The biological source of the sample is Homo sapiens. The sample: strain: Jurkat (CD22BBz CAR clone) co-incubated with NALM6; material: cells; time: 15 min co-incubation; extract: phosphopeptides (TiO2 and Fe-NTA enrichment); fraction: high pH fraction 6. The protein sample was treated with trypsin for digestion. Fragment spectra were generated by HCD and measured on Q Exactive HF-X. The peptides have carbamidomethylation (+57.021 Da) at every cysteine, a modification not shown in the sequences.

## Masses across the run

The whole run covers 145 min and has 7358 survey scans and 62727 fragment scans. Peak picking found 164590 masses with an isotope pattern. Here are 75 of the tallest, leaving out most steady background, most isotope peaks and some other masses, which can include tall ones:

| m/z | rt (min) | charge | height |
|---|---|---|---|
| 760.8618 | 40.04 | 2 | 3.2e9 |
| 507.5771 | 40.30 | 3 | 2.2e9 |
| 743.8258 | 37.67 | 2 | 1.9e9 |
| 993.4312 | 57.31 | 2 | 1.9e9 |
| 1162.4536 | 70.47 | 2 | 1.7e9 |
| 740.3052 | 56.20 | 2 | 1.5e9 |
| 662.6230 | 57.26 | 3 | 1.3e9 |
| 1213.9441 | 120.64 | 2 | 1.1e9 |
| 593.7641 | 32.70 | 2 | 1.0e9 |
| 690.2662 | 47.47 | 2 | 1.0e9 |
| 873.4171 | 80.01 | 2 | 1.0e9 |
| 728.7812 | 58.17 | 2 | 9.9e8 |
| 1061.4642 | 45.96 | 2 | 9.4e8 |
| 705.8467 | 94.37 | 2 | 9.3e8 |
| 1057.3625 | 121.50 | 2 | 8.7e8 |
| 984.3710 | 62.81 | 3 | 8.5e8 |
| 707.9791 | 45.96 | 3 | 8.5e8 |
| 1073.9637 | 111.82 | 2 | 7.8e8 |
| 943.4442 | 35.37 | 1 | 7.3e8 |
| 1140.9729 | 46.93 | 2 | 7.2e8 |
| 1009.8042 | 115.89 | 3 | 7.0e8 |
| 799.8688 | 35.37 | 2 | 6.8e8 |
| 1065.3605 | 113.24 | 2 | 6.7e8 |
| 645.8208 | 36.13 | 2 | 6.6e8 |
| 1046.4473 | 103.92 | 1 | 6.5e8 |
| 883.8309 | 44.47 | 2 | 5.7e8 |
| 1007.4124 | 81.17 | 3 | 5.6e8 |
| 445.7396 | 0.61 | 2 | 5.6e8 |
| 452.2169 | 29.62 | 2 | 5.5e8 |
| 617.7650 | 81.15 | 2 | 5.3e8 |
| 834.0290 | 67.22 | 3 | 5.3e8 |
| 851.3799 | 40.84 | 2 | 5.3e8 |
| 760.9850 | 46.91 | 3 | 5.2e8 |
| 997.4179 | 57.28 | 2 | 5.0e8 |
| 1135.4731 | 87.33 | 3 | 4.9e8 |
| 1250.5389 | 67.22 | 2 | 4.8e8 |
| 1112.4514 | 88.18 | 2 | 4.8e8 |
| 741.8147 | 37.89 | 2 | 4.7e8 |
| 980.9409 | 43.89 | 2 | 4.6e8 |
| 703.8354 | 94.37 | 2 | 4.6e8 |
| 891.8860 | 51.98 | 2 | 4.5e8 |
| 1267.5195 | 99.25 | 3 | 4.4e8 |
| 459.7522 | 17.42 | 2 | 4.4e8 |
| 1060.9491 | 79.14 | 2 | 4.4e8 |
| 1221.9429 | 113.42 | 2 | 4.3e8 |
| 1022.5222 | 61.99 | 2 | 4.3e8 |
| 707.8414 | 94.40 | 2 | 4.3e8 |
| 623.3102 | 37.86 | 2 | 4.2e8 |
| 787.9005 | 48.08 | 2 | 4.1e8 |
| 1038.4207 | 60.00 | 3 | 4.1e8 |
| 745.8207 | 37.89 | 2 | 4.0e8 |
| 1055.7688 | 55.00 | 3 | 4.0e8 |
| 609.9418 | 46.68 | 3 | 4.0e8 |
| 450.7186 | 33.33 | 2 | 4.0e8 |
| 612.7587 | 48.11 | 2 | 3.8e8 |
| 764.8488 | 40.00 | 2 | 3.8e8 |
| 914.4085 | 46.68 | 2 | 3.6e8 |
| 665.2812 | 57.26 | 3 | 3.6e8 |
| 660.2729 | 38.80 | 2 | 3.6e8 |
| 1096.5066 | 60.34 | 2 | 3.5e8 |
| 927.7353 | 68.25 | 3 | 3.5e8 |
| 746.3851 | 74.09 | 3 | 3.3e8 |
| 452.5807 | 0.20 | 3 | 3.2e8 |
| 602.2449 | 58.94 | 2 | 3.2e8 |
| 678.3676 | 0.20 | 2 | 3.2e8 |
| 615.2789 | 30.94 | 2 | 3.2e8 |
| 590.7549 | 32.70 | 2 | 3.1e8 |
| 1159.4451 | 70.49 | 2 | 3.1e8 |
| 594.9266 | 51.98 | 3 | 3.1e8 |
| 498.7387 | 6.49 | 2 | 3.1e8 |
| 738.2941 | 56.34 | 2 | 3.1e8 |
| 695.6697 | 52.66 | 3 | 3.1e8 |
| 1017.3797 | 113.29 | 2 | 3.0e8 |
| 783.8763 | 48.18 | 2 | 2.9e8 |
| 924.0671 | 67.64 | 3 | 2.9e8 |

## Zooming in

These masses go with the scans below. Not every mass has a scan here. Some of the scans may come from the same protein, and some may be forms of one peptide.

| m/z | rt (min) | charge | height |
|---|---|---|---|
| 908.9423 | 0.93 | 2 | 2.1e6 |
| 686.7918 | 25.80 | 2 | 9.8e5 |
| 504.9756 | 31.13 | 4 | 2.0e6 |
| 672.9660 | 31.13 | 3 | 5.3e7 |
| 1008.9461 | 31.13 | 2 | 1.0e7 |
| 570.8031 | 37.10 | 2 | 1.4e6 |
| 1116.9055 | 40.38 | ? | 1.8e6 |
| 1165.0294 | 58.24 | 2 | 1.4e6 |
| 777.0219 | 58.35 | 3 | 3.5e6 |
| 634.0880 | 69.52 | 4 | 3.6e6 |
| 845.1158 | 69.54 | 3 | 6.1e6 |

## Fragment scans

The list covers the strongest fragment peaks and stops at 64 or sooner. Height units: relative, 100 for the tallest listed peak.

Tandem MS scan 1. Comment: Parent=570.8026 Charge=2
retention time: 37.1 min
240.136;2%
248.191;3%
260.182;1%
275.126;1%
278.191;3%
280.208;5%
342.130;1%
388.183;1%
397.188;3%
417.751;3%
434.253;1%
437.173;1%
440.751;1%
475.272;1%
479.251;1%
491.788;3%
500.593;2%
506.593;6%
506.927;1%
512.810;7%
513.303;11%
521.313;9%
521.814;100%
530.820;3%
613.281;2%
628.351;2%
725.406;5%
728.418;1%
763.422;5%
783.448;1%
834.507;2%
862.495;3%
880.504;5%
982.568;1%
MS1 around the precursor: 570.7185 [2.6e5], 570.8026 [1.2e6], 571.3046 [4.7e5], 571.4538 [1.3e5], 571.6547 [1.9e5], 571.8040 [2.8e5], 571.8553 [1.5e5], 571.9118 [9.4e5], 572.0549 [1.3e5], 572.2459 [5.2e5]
Leading candidate: R(+6.02)PSSFVT(+79.97)VR(+6.02)
Estimated confidence: 0.50
Competing matches: R(+6.02)PS(+79.97)SFVTVR(+6.02) (0.15); R(+6.02)PSS(+79.97)FVTVR(+6.02) (0.15)
Positional isomers that this scan does not fully resolve.
Source protein: Unconventional myosin-IXb (MYO9B, Q13459), if the peptide is right
Annotated peaks for the leading candidate: precursor-H3PO4++ 521.814, y2 280.208, b7-H3PO4 763.422, y8-H3PO4 880.504, b8-H3PO4 862.495, b4 434.253, b2 260.182, y7-H3PO4 783.448, y8-H3PO4++ 440.751

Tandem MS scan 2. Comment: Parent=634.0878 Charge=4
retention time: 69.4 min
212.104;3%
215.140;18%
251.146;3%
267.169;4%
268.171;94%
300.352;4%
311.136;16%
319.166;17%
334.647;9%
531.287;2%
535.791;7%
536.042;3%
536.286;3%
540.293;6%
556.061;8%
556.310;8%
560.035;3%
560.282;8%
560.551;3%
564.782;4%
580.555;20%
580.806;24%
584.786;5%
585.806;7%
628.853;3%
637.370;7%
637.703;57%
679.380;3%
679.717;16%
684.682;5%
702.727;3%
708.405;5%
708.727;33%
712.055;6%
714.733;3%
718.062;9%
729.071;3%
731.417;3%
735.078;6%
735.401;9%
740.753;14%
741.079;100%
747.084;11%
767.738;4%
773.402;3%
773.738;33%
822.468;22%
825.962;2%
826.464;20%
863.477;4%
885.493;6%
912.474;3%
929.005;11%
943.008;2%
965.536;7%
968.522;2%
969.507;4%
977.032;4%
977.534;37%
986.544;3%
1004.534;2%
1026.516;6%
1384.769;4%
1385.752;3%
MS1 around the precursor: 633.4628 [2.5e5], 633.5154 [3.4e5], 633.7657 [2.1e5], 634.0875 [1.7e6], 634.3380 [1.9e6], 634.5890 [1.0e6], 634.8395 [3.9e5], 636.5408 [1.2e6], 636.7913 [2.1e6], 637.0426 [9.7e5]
Leading candidate: TLPSGS(+79.97)PR(+6.02)PGQLER(+6.02)PTSLALDSR(+6.02)
Estimated confidence: 0.25
Competing matches: TLPS(+79.97)GSPR(+6.02)PGQLER(+6.02)PTSLALDSR(+6.02) (0.10)
Positional isomers that this scan does not fully resolve.
Source protein: Unconventional myosin-IXb (MYO9B, Q13459), if the peptide is right
Annotated peaks for the leading candidate: y2 268.171, y17+++ 637.703, y21+++ 773.738, y21++++ isotope 580.806, y15++ 826.464, y21++++ 580.555, b2 215.140, y9 965.536, y11++ 628.853, y2-NH3 251.146

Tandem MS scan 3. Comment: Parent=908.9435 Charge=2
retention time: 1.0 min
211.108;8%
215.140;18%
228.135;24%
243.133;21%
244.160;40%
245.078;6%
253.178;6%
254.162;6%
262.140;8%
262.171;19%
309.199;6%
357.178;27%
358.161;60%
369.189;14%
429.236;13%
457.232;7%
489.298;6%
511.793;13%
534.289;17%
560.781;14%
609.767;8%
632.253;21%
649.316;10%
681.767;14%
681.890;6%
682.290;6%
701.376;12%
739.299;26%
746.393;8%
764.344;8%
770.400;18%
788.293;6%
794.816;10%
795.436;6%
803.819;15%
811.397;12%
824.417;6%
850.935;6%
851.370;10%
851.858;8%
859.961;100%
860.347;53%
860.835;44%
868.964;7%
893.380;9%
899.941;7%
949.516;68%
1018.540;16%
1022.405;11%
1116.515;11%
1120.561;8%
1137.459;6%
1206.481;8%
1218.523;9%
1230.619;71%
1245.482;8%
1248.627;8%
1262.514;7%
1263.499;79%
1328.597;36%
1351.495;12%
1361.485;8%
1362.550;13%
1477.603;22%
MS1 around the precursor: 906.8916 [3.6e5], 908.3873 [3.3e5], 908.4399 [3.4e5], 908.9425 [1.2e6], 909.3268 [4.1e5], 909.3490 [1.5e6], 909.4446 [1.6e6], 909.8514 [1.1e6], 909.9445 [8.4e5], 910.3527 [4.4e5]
Leading candidate: VQEK(+4.03)PDS(+79.97)PGGSTQIQR(+6.02)
Estimated confidence: 0.99
Source protein: Unconventional myosin-IXb (MYO9B, Q13459)
Annotated peaks: precursor-H3PO4++ 859.961, y12-H3PO4 1230.619, y9 949.516, y12 1328.597, b3 357.178, b2 228.135, b7-H3PO4 770.400, y10-H3PO4 1018.540, b6 701.376, y10 1116.515, b13-H3PO4++ 649.316, b2-NH3 211.108, y14-H3PO4++ 746.393, precursor-H2O++ 899.941, b4 489.298, y2 309.199, y7 795.436

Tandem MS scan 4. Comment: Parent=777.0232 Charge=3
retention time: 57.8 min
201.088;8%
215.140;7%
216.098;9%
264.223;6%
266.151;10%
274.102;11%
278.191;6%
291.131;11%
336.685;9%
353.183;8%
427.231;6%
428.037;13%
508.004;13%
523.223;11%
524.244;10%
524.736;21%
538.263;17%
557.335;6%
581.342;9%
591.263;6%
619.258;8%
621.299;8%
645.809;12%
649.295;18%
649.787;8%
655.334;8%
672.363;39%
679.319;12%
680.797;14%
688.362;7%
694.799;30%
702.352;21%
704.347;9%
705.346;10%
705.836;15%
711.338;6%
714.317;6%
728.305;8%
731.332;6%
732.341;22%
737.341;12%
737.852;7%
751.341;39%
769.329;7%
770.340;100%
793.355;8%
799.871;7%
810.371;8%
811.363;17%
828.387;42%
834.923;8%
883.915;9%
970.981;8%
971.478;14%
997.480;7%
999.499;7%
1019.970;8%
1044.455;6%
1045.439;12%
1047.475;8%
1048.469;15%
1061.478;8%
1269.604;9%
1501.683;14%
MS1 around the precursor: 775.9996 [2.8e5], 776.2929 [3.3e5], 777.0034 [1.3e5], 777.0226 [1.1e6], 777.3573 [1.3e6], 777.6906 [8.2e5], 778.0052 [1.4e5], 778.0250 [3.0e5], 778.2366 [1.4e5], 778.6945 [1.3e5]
Leading candidate: R(+6.02)R(+6.02)YS(+79.97)DPPTYCLPPASGQTNG
Estimated confidence: 0.90
Source protein: Unconventional myosin-IXb (MYO9B, Q13459)
Annotated peaks: b5 770.340, y9 828.387, b5-H3PO4 672.363, b11++ 751.341, b10++ 694.799, internal PPTYCL 732.341, b11-H3PO4++ 702.352, b8-NH3++ 524.736, y9-NH3 811.363, internal PPASGQ 538.263, b8-NH3 1048.469, b17-H3PO4++ isotope 971.478, b11 1501.683, b10-H3PO4++ 645.809, y3 291.131, y3-NH3 274.102, b8-H2O++ 524.244, internal PPA 266.151, b14++ 883.915, b5-H3PO4++ 336.685, internal TN 216.098, y9-H2O 810.371, b17-H3PO4++ 970.981, b17++ 1019.970, internal PPTYC 619.258, b14-H3PO4++ 834.923, internal PPAS 353.183, b8-H2O 1047.475, b18-H2O++ 1061.478, b12++ 799.871, y8 731.332, b4-H3PO4 557.335

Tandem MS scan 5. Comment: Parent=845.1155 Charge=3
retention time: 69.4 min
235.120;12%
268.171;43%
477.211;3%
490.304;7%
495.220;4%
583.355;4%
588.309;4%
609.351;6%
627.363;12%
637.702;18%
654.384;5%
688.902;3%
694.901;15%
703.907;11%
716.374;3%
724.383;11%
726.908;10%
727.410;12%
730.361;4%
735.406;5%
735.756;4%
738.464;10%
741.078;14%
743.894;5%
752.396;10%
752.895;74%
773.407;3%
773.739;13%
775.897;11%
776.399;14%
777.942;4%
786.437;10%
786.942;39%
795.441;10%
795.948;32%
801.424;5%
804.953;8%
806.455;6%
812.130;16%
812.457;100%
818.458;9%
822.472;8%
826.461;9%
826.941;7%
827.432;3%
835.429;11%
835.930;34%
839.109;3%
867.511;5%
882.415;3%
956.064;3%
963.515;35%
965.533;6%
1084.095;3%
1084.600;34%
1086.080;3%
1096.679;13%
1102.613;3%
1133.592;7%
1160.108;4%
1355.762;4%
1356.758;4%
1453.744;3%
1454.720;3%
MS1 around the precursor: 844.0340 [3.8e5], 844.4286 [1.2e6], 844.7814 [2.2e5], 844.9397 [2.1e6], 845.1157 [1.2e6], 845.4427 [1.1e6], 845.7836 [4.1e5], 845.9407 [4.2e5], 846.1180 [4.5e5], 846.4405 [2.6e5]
Leading candidate: TLPSGS(+79.97)PR(+6.02)PGQLER(+6.02)PTSLALDSR(+6.02)
Estimated confidence: 0.55
Competing matches: TLPS(+79.97)GSPR(+6.02)PGQLER(+6.02)PTSLALDSR(+6.02) (0.25)
Positional isomers that this scan does not fully resolve.
Source protein: Unconventional myosin-IXb (MYO9B, Q13459), if the peptide is right
Annotated peaks for the leading candidate: precursor-H3PO4+++ 812.457, y2 268.171, b21-H3PO4++ 1084.600, b14-NH3++ 776.399, y21+++ 773.739, b14-H2O++ 775.897, y15++ 826.461, b21++ 1133.592, y9 965.533, y21++ 1160.108, y14++ 777.942, precursor-H2O+++ 839.109, y17++ 956.064, b8 882.415

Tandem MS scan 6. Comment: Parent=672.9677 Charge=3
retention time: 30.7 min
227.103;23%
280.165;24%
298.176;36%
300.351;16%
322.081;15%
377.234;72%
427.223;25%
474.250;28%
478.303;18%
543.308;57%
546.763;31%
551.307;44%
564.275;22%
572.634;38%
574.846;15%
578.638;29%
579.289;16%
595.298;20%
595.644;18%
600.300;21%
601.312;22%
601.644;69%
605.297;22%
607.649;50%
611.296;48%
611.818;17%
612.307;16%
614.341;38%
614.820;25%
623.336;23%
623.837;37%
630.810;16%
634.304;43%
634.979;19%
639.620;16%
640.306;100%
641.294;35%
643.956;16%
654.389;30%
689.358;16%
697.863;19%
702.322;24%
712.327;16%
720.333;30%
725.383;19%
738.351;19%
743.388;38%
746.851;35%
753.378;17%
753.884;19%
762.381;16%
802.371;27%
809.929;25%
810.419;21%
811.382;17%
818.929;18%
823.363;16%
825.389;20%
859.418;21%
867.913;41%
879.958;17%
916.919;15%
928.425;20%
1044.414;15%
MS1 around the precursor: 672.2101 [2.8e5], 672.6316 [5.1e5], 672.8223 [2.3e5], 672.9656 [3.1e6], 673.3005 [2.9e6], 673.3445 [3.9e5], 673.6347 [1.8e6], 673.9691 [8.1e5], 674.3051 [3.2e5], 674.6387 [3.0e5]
Leading candidate: SPLEHSS(+79.97)PEK(+4.03)EAPS(+79.97)PEK(+4.03)
Estimated confidence: 0.65
Competing matches: SPLEHS(+79.97)SPEK(+4.03)EAPS(+79.97)PEK(+4.03) (0.35)
Positional isomers that this scan does not fully resolve.
Source protein: Unconventional myosin-IXb (MYO9B, Q13459)
Annotated peaks for the leading candidate: precursor-H3PO4+++ 640.306, y3 377.234, y5-H3PO4 543.308, y10-H3PO4++ 551.307, y15-H3PO4++ 867.913, y6-H3PO4 614.341, y7-H3PO4 743.388, b3 298.176, y13-H3PO4++ 746.851, y5 641.294, b7-H3PO4 720.333, b4 427.223, b3-H2O 280.165, b5 564.275, y10++ 600.300, y14-H3PO4++ 811.382, y7-H2O 823.363, y6 712.327, y16+++ 643.956, y15++ 916.919, b9 1044.414

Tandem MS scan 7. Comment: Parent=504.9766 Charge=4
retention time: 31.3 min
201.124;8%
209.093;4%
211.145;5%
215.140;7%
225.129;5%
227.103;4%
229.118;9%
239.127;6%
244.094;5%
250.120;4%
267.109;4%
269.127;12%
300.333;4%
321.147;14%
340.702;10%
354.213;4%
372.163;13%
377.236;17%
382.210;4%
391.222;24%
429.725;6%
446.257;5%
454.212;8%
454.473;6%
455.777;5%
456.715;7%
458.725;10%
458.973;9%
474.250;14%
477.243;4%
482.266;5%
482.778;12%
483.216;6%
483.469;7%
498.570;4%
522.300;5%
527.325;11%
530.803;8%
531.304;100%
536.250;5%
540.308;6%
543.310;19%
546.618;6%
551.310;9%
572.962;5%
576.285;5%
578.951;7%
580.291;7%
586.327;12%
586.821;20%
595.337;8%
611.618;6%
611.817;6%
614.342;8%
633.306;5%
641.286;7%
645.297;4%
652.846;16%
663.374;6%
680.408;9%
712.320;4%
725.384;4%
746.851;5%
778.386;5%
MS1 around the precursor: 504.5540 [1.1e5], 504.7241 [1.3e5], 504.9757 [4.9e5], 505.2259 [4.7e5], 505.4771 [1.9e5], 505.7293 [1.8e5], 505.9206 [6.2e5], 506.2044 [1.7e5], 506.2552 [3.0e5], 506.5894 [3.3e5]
Leading candidate: SPLEHSS(+79.97)PEK(+4.03)EAPS(+79.97)PEK(+4.03)
Estimated confidence: 0.65
Competing matches: SPLEHS(+79.97)SPEK(+4.03)EAPS(+79.97)PEK(+4.03) (0.15); S(+79.97)PLEHSSPEK(+4.03)EAPS(+79.97)PEK(+4.03) (0.10)
Positional isomers that this scan does not fully resolve.
Source protein: Unconventional myosin-IXb (MYO9B, Q13459)
Annotated peaks for the leading candidate: y5-H3PO4 543.310, y3 377.236, y5++ 321.147, y10-H3PO4++ 551.310, y6-H3PO4 614.342, y5 641.286, y16++++ isotope 483.469, y16++++ 483.216, y13-H3PO4++ 746.851, b6-H2O 633.306, y4-H3PO4 446.257, y6 712.320

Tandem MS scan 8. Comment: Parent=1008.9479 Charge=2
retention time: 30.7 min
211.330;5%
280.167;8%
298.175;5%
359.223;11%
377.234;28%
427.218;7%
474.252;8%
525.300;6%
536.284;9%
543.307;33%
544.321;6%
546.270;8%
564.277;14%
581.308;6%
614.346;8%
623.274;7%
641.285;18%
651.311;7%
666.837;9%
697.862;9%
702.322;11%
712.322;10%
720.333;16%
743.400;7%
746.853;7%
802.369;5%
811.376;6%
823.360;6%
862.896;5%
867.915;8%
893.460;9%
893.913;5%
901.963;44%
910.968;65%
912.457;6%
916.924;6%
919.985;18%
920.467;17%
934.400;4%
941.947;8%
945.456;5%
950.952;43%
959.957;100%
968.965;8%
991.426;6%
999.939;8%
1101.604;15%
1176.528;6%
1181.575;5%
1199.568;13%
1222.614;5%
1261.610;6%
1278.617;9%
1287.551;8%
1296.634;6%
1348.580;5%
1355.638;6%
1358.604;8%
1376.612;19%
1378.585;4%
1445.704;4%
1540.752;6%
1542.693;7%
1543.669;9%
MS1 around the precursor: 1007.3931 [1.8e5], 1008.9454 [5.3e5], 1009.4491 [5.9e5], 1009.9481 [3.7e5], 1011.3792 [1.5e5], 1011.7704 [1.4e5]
Leading candidate: SPLEHSS(+79.97)PEK(+4.03)EAPS(+79.97)PEK(+4.03)
Estimated confidence: 0.98
Source protein: Unconventional myosin-IXb (MYO9B, Q13459)
Annotated peaks: precursor-H3PO4++ 959.957, y5-H3PO4 543.307, y3 377.234, b12 1376.612, y5 641.285, b7-H3PO4 720.333, y10-H3PO4 1101.604, b5 564.277, y10 1199.568, y3-H2O 359.223, y6 712.322, b12-H3PO4 1278.617, a5 536.284, b11-H2O 1287.551, y6-H3PO4 614.346, b12-H2O 1358.604, b3-H2O 280.167, precursor-H2O++ 999.939, b5-H2O 546.270, y15-H3PO4++ 867.915, b4 427.218, b6 651.311, y7-H3PO4 743.400, b14-H3PO4 1542.693, y5-H2O 623.274, y13-H3PO4++ 746.853, y12-H3PO4 1355.638, y7-H2O 823.360, y14-H3PO4++ 811.376, b10 1176.528, b3 298.175, y10-H2O 1181.575, y11-H2O 1348.580

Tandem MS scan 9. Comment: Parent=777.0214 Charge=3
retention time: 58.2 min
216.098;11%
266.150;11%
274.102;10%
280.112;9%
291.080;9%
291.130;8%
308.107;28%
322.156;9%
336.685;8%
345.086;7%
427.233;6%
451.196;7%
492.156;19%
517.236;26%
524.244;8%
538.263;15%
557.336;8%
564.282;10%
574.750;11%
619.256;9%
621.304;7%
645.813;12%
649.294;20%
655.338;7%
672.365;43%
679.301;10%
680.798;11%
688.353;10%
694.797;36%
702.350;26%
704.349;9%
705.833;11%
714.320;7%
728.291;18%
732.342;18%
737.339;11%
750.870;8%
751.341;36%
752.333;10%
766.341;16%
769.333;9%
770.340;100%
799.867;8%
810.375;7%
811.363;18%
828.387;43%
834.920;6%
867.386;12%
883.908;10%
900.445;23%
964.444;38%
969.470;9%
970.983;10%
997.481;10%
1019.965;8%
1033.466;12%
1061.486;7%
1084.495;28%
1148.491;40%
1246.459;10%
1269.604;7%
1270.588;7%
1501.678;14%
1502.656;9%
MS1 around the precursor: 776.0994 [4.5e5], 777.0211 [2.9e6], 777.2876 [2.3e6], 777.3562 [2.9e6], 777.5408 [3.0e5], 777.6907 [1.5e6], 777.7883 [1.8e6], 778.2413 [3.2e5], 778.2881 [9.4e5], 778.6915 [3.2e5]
Same precursor as scan 4 and at about the same time. Recurring here: scan 4's b10++, b11, b11++, b12++, b14++, b17++, y3 and y9.
Leading candidate: R(+6.02)R(+6.02)YS(+79.97)DPPTYCLPPASGQTNG
Estimated confidence: 0.90
Source protein: Unconventional myosin-IXb (MYO9B, Q13459)
Annotated peaks: b5 770.340, b5-H3PO4 672.365, y9 828.387, b7 964.444, b11++ 751.341, b10++ 694.797, b11-H3PO4++ 702.350, y9-NH3 811.363, internal PPTYCL 732.342, internal PPASGQ 538.263, b11 1501.678, b10-H3PO4++ 645.813, b6 867.386, internal TN 216.098, internal PPA 266.150, b17-H3PO4++ 970.983, y3-NH3 274.102, b5-H2O 752.333, b14++ 883.908, internal PPTYC 619.256, y3 291.130, b17++ 1019.965, b12-H3PO4++ 750.870, b8-H2O++ 524.244, b4-H3PO4 557.336, b12++ 799.867, b5-H3PO4++ 336.685, b18-H2O++ 1061.486, y9-H2O 810.375, b14-H3PO4++ 834.920

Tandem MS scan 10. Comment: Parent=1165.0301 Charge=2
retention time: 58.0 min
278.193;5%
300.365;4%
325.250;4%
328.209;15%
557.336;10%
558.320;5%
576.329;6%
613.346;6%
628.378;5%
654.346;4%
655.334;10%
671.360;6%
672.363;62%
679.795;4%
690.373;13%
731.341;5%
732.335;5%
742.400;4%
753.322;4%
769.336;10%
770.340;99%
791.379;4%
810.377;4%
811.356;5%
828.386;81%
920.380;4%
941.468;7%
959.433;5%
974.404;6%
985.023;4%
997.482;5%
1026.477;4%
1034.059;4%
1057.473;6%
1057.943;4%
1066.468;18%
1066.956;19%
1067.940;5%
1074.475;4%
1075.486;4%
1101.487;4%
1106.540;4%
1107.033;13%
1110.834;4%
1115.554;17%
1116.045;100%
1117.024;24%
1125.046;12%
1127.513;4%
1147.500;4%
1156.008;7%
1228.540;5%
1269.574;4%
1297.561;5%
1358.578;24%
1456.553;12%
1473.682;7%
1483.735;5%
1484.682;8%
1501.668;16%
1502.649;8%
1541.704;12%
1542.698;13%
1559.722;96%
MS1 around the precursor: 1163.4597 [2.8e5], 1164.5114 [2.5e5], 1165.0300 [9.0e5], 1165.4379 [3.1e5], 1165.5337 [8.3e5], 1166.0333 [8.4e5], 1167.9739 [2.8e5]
Same neutral mass as scan 4, in a different charge state and at about the same time. Recurring here: scan 4's b5, b11, y8 and y9.
Leading candidate: R(+6.02)R(+6.02)YS(+79.97)DPPTYCLPPASGQTNG
Estimated confidence: 0.90
Source protein: Unconventional myosin-IXb (MYO9B, Q13459)
Annotated peaks: precursor-H3PO4++ 1116.045, b5 770.340, y15 1559.722, y9 828.386, b5-H3PO4 672.363, b11 1501.668, y15-NH3 1542.698, y15-H2O 1541.704, b4-H3PO4 557.336, y10 941.468, precursor-H2O++ 1156.008, a11 1473.682, internal PPTYCL 732.335, y8 731.341, y9-NH3 811.356, y9-H2O 810.377, b5-NH3 753.322, b19++ 1127.513, b2 325.250, y11 1101.487

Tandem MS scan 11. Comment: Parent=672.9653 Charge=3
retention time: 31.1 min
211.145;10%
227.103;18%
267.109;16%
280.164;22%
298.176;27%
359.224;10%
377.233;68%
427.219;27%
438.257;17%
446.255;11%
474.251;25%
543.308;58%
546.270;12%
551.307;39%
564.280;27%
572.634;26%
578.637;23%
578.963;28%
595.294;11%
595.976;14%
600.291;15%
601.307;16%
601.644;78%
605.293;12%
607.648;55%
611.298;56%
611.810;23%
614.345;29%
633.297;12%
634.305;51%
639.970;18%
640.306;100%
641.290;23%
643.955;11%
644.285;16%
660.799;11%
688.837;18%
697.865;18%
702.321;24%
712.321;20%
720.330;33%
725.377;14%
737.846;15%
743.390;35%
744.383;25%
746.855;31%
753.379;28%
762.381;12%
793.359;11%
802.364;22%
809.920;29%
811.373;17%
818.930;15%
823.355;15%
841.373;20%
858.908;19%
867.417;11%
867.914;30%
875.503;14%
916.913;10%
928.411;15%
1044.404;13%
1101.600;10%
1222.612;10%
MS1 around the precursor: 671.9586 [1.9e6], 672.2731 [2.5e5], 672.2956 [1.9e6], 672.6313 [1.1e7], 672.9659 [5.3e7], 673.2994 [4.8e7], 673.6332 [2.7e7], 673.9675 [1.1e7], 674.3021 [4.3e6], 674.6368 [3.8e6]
The same neutral mass as scan 8, in a different charge state and at about the same time. Shared peaks include scan 8's b3, b4, b5, y3, y5 and y6.
Leading candidate: SPLEHSS(+79.97)PEK(+4.03)EAPS(+79.97)PEK(+4.03)
Estimated confidence: 0.70
Competing matches: SPLEHS(+79.97)SPEK(+4.03)EAPS(+79.97)PEK(+4.03) (0.30)
Positional isomers that this scan does not fully resolve.
Source protein: Unconventional myosin-IXb (MYO9B, Q13459)
Annotated peaks for the leading candidate: precursor-H3PO4+++ 640.306, y3 377.233, y5-H3PO4 543.308, y10-H3PO4++ 551.307, y7-H3PO4 743.390, b7-H3PO4 720.330, y13-H3PO4++ 746.855, y15-H3PO4++ 867.914, y6-H3PO4 614.345, b3 298.176, b4 427.219, b5 564.280, y5 641.290, b3-H2O 280.164, y7 841.373, y6 712.321, internal PE 227.103, y14-H3PO4++ 811.373, y8-H3PO4++ 438.257, b11-H2O++ 644.285, internal EH 267.109, y7-H2O 823.355, y10++ 600.291, y8-H3PO4 875.503, b9 1044.404, b6-H2O 633.297, b5-H2O 546.270, y4-H3PO4 446.255, y16+++ 643.955, y15++ 916.913, y3-H2O 359.224, internal PL 211.145, y10-H3PO4 1101.600

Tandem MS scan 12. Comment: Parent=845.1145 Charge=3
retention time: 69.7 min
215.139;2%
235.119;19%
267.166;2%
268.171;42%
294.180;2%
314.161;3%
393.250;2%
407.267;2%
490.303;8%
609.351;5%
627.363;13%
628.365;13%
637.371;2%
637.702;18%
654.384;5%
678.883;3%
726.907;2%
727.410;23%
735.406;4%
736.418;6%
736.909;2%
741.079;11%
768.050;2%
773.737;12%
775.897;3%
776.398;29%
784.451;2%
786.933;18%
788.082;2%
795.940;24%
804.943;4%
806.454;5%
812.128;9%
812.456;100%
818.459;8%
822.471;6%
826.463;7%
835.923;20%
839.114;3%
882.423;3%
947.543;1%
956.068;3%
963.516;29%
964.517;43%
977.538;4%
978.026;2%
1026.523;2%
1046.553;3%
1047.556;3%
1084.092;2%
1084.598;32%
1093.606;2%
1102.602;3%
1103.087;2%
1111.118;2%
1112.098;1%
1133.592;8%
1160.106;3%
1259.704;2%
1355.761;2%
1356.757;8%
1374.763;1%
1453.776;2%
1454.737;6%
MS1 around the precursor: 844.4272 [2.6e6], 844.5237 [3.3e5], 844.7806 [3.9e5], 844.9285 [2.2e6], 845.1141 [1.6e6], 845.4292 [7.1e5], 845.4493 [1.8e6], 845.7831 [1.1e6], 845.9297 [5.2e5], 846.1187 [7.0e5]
Leading candidate: TLPSGS(+79.97)PR(+6.02)PGQLER(+6.02)PTSLALDSR(+6.02)
Estimated confidence: 0.35
Competing matches: TLPS(+79.97)GSPR(+6.02)PGQLER(+6.02)PTSLALDSR(+6.02) (0.15)
Positional isomers that this scan does not fully resolve.
Source protein: Unconventional myosin-IXb (MYO9B, Q13459), if the peptide is right
Annotated peaks for the leading candidate: precursor-H3PO4+++ 812.456, y2 268.171, b21-H3PO4++ 1084.598, b14-NH3++ 776.398, y21+++ 773.737, b21++ 1133.592, y15++ 826.463, b14-H2O++ 775.897, b8 882.423, precursor-H2O+++ 839.114, y21++ 1160.106, y21-H3PO4++ 1111.118, b2 215.139, b8-H3PO4 784.451, b3-H2O 294.180

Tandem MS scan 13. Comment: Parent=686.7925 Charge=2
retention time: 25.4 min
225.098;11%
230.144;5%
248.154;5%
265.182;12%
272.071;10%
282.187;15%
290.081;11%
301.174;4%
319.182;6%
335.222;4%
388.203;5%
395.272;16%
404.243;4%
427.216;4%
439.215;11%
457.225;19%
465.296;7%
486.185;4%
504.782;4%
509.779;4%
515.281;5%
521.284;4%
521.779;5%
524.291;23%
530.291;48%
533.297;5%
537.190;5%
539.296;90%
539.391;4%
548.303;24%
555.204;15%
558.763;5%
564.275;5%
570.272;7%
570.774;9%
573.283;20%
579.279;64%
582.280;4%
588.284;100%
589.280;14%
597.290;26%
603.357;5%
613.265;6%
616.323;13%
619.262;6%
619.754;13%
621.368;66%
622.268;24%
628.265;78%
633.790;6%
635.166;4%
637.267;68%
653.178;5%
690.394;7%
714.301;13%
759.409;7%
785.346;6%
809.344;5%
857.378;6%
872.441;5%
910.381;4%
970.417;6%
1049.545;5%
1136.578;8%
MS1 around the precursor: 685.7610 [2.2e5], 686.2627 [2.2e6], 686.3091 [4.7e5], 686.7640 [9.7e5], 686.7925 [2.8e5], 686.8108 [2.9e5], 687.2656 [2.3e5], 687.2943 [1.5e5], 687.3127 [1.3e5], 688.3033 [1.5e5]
Leading candidate: ECINAAPDS(+79.97)PSK(+4.03)
Estimated confidence: 0.80
Source protein: BRCA1-associated protein (BRAP, Q7Z569), if the peptide is right
Annotated peaks: y11++ 622.268, y11-H3PO4++ 573.283, y6 714.301, y6-H3PO4 616.323, b2 290.081, b2-H2O 272.071, y9 970.417, y11-H2O++ 613.265, y7 785.346, y9-H3PO4 872.441, y4-H3PO4 404.243, y3 335.222

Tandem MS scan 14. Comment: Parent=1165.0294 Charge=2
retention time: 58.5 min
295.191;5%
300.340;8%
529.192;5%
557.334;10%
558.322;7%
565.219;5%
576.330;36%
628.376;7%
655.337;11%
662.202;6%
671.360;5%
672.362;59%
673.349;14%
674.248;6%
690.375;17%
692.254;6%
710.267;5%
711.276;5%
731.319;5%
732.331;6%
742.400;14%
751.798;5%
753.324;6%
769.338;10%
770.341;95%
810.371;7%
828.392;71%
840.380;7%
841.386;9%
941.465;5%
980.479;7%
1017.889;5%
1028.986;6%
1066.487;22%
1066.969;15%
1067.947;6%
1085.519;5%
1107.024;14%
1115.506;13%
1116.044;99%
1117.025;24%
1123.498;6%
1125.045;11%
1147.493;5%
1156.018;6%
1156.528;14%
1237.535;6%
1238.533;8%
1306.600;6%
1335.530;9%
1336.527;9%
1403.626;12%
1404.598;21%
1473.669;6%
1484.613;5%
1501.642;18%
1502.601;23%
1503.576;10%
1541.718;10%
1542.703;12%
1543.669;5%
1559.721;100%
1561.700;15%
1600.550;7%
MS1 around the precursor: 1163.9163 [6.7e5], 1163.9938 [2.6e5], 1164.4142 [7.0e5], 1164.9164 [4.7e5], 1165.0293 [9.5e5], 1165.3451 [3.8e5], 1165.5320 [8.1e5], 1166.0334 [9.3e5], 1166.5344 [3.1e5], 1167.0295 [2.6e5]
Leading candidate: R(+6.02)R(+6.02)YS(+79.97)DPPTYCLPPASGQTNG
Estimated confidence: 0.40
Competing matches: R(+6.02)R(+6.02)YSDPPT(+79.97)YCLPPASGQTNG (0.15)
Positional isomers that this scan does not fully resolve.
Source protein: Unconventional myosin-IXb (MYO9B, Q13459), if the peptide is right
Annotated peaks for the leading candidate: y15 1559.721, precursor-H3PO4++ 1116.044, b5 770.341, y9 828.392, b5-H3PO4 672.362, b11 1501.642, precursor-NH3++ 1156.528, y15-NH3 1542.703, y15-H2O 1541.718, b4-H3PO4 557.334, y9-H2O 810.371, precursor-H2O++ 1156.018, b5-NH3 753.324, a11 1473.669, y8 731.319, y10 941.465, b11-NH3 1484.613

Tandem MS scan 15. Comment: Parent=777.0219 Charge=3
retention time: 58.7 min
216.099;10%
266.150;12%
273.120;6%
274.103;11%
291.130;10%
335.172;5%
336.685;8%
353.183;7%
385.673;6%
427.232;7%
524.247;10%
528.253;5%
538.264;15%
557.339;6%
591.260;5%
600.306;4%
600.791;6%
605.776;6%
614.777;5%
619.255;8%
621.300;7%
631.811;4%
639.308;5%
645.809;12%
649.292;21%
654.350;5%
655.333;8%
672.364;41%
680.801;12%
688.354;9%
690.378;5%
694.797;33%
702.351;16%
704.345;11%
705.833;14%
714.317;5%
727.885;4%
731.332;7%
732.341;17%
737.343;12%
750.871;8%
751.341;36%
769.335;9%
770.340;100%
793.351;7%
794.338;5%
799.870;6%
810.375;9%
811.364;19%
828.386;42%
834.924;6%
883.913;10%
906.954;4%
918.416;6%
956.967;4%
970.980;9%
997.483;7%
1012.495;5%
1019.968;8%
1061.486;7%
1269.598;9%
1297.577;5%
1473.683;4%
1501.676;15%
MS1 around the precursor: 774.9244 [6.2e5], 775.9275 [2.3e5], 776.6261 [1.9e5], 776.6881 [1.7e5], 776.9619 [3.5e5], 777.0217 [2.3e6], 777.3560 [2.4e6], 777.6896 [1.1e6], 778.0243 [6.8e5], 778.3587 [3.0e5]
The same precursor as scan 9 and at about the same time. The peaks in common include that scan's b10++, b11, b11++, b12++, b14++, b17++, y3 and y9.
Leading candidate: R(+6.02)R(+6.02)YS(+79.97)DPPTYCLPPASGQTNG
Estimated confidence: 0.90
Source protein: Unconventional myosin-IXb (MYO9B, Q13459)
Annotated peaks: b5 770.340, y9 828.386, b5-H3PO4 672.364, b11++ 751.341, b10++ 694.797, y9-NH3 811.364, internal PPTYCL 732.341, b11-H3PO4++ 702.351, b11 1501.676, internal PPASGQ 538.264, internal PPA 266.150, b10-H3PO4++ 645.809, y3-NH3 274.103, internal TN 216.099, y3 291.130, b14++ 883.913, b8-H2O++ 524.247, b17-H3PO4++ 970.980, y9-H2O 810.375, b5-H3PO4++ 336.685, internal PPTYC 619.255, b12-H3PO4++ 750.871, b17++ 1019.968, b18-H2O++ 1061.486, y8 731.332, internal PPAS 353.183, b4-H3PO4 557.339, b9-H2O++ 605.776, b15-H2O++ 918.416, b14-H3PO4++ 834.924, y3-H2O 273.120, b12++ 799.870, b5++ 385.673, b9++ 614.777, a11 1473.683, b16-H3PO4++ 906.954

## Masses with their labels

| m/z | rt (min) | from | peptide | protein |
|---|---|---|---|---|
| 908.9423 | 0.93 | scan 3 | VQEK(+4.03)PDS(+79.97)PGGSTQIQR(+6.02) | MYO9B |
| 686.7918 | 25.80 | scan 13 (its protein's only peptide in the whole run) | ECINAAPDS(+79.97)PSK(+4.03) (uncertain) | BRAP, if the peptide is right (rests on one peptide) |
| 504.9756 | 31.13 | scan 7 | SPLEHSS(+79.97)PEK(+4.03)EAPS(+79.97)PEK(+4.03) (site uncertain) | MYO9B |
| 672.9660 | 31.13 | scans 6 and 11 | SPLEHSS(+79.97)PEK(+4.03)EAPS(+79.97)PEK(+4.03) (site uncertain) | MYO9B |
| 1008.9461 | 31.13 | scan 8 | SPLEHSS(+79.97)PEK(+4.03)EAPS(+79.97)PEK(+4.03) | MYO9B |
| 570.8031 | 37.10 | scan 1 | R(+6.02)PSSFVT(+79.97)VR(+6.02) (only a guess) | MYO9B, if the peptide is right |
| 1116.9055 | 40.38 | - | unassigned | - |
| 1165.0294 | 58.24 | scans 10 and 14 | R(+6.02)R(+6.02)YS(+79.97)DPPTYCLPPASGQTNG | MYO9B |
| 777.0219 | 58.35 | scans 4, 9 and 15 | R(+6.02)R(+6.02)YS(+79.97)DPPTYCLPPASGQTNG | MYO9B |
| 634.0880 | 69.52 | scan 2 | TLPSGS(+79.97)PR(+6.02)PGQLER(+6.02)PTSLALDSR(+6.02) (only a guess) | MYO9B, if the peptide is right |
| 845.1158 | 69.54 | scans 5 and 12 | TLPSGS(+79.97)PR(+6.02)PGQLER(+6.02)PTSLALDSR(+6.02) (uncertain) | MYO9B, if the peptide is right |

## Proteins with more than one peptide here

- Scans 3, 4, 6, 7, 8, 9, 10, 11 and 15: 3 peptides of Unconventional myosin-IXb (MYO9B, Q13459). These scans cover residues 1109-1125, 1284-1299 and 2138-2157 of its 2157 residues. Scans 1, 2, 5, 12 and 14 may belong here too.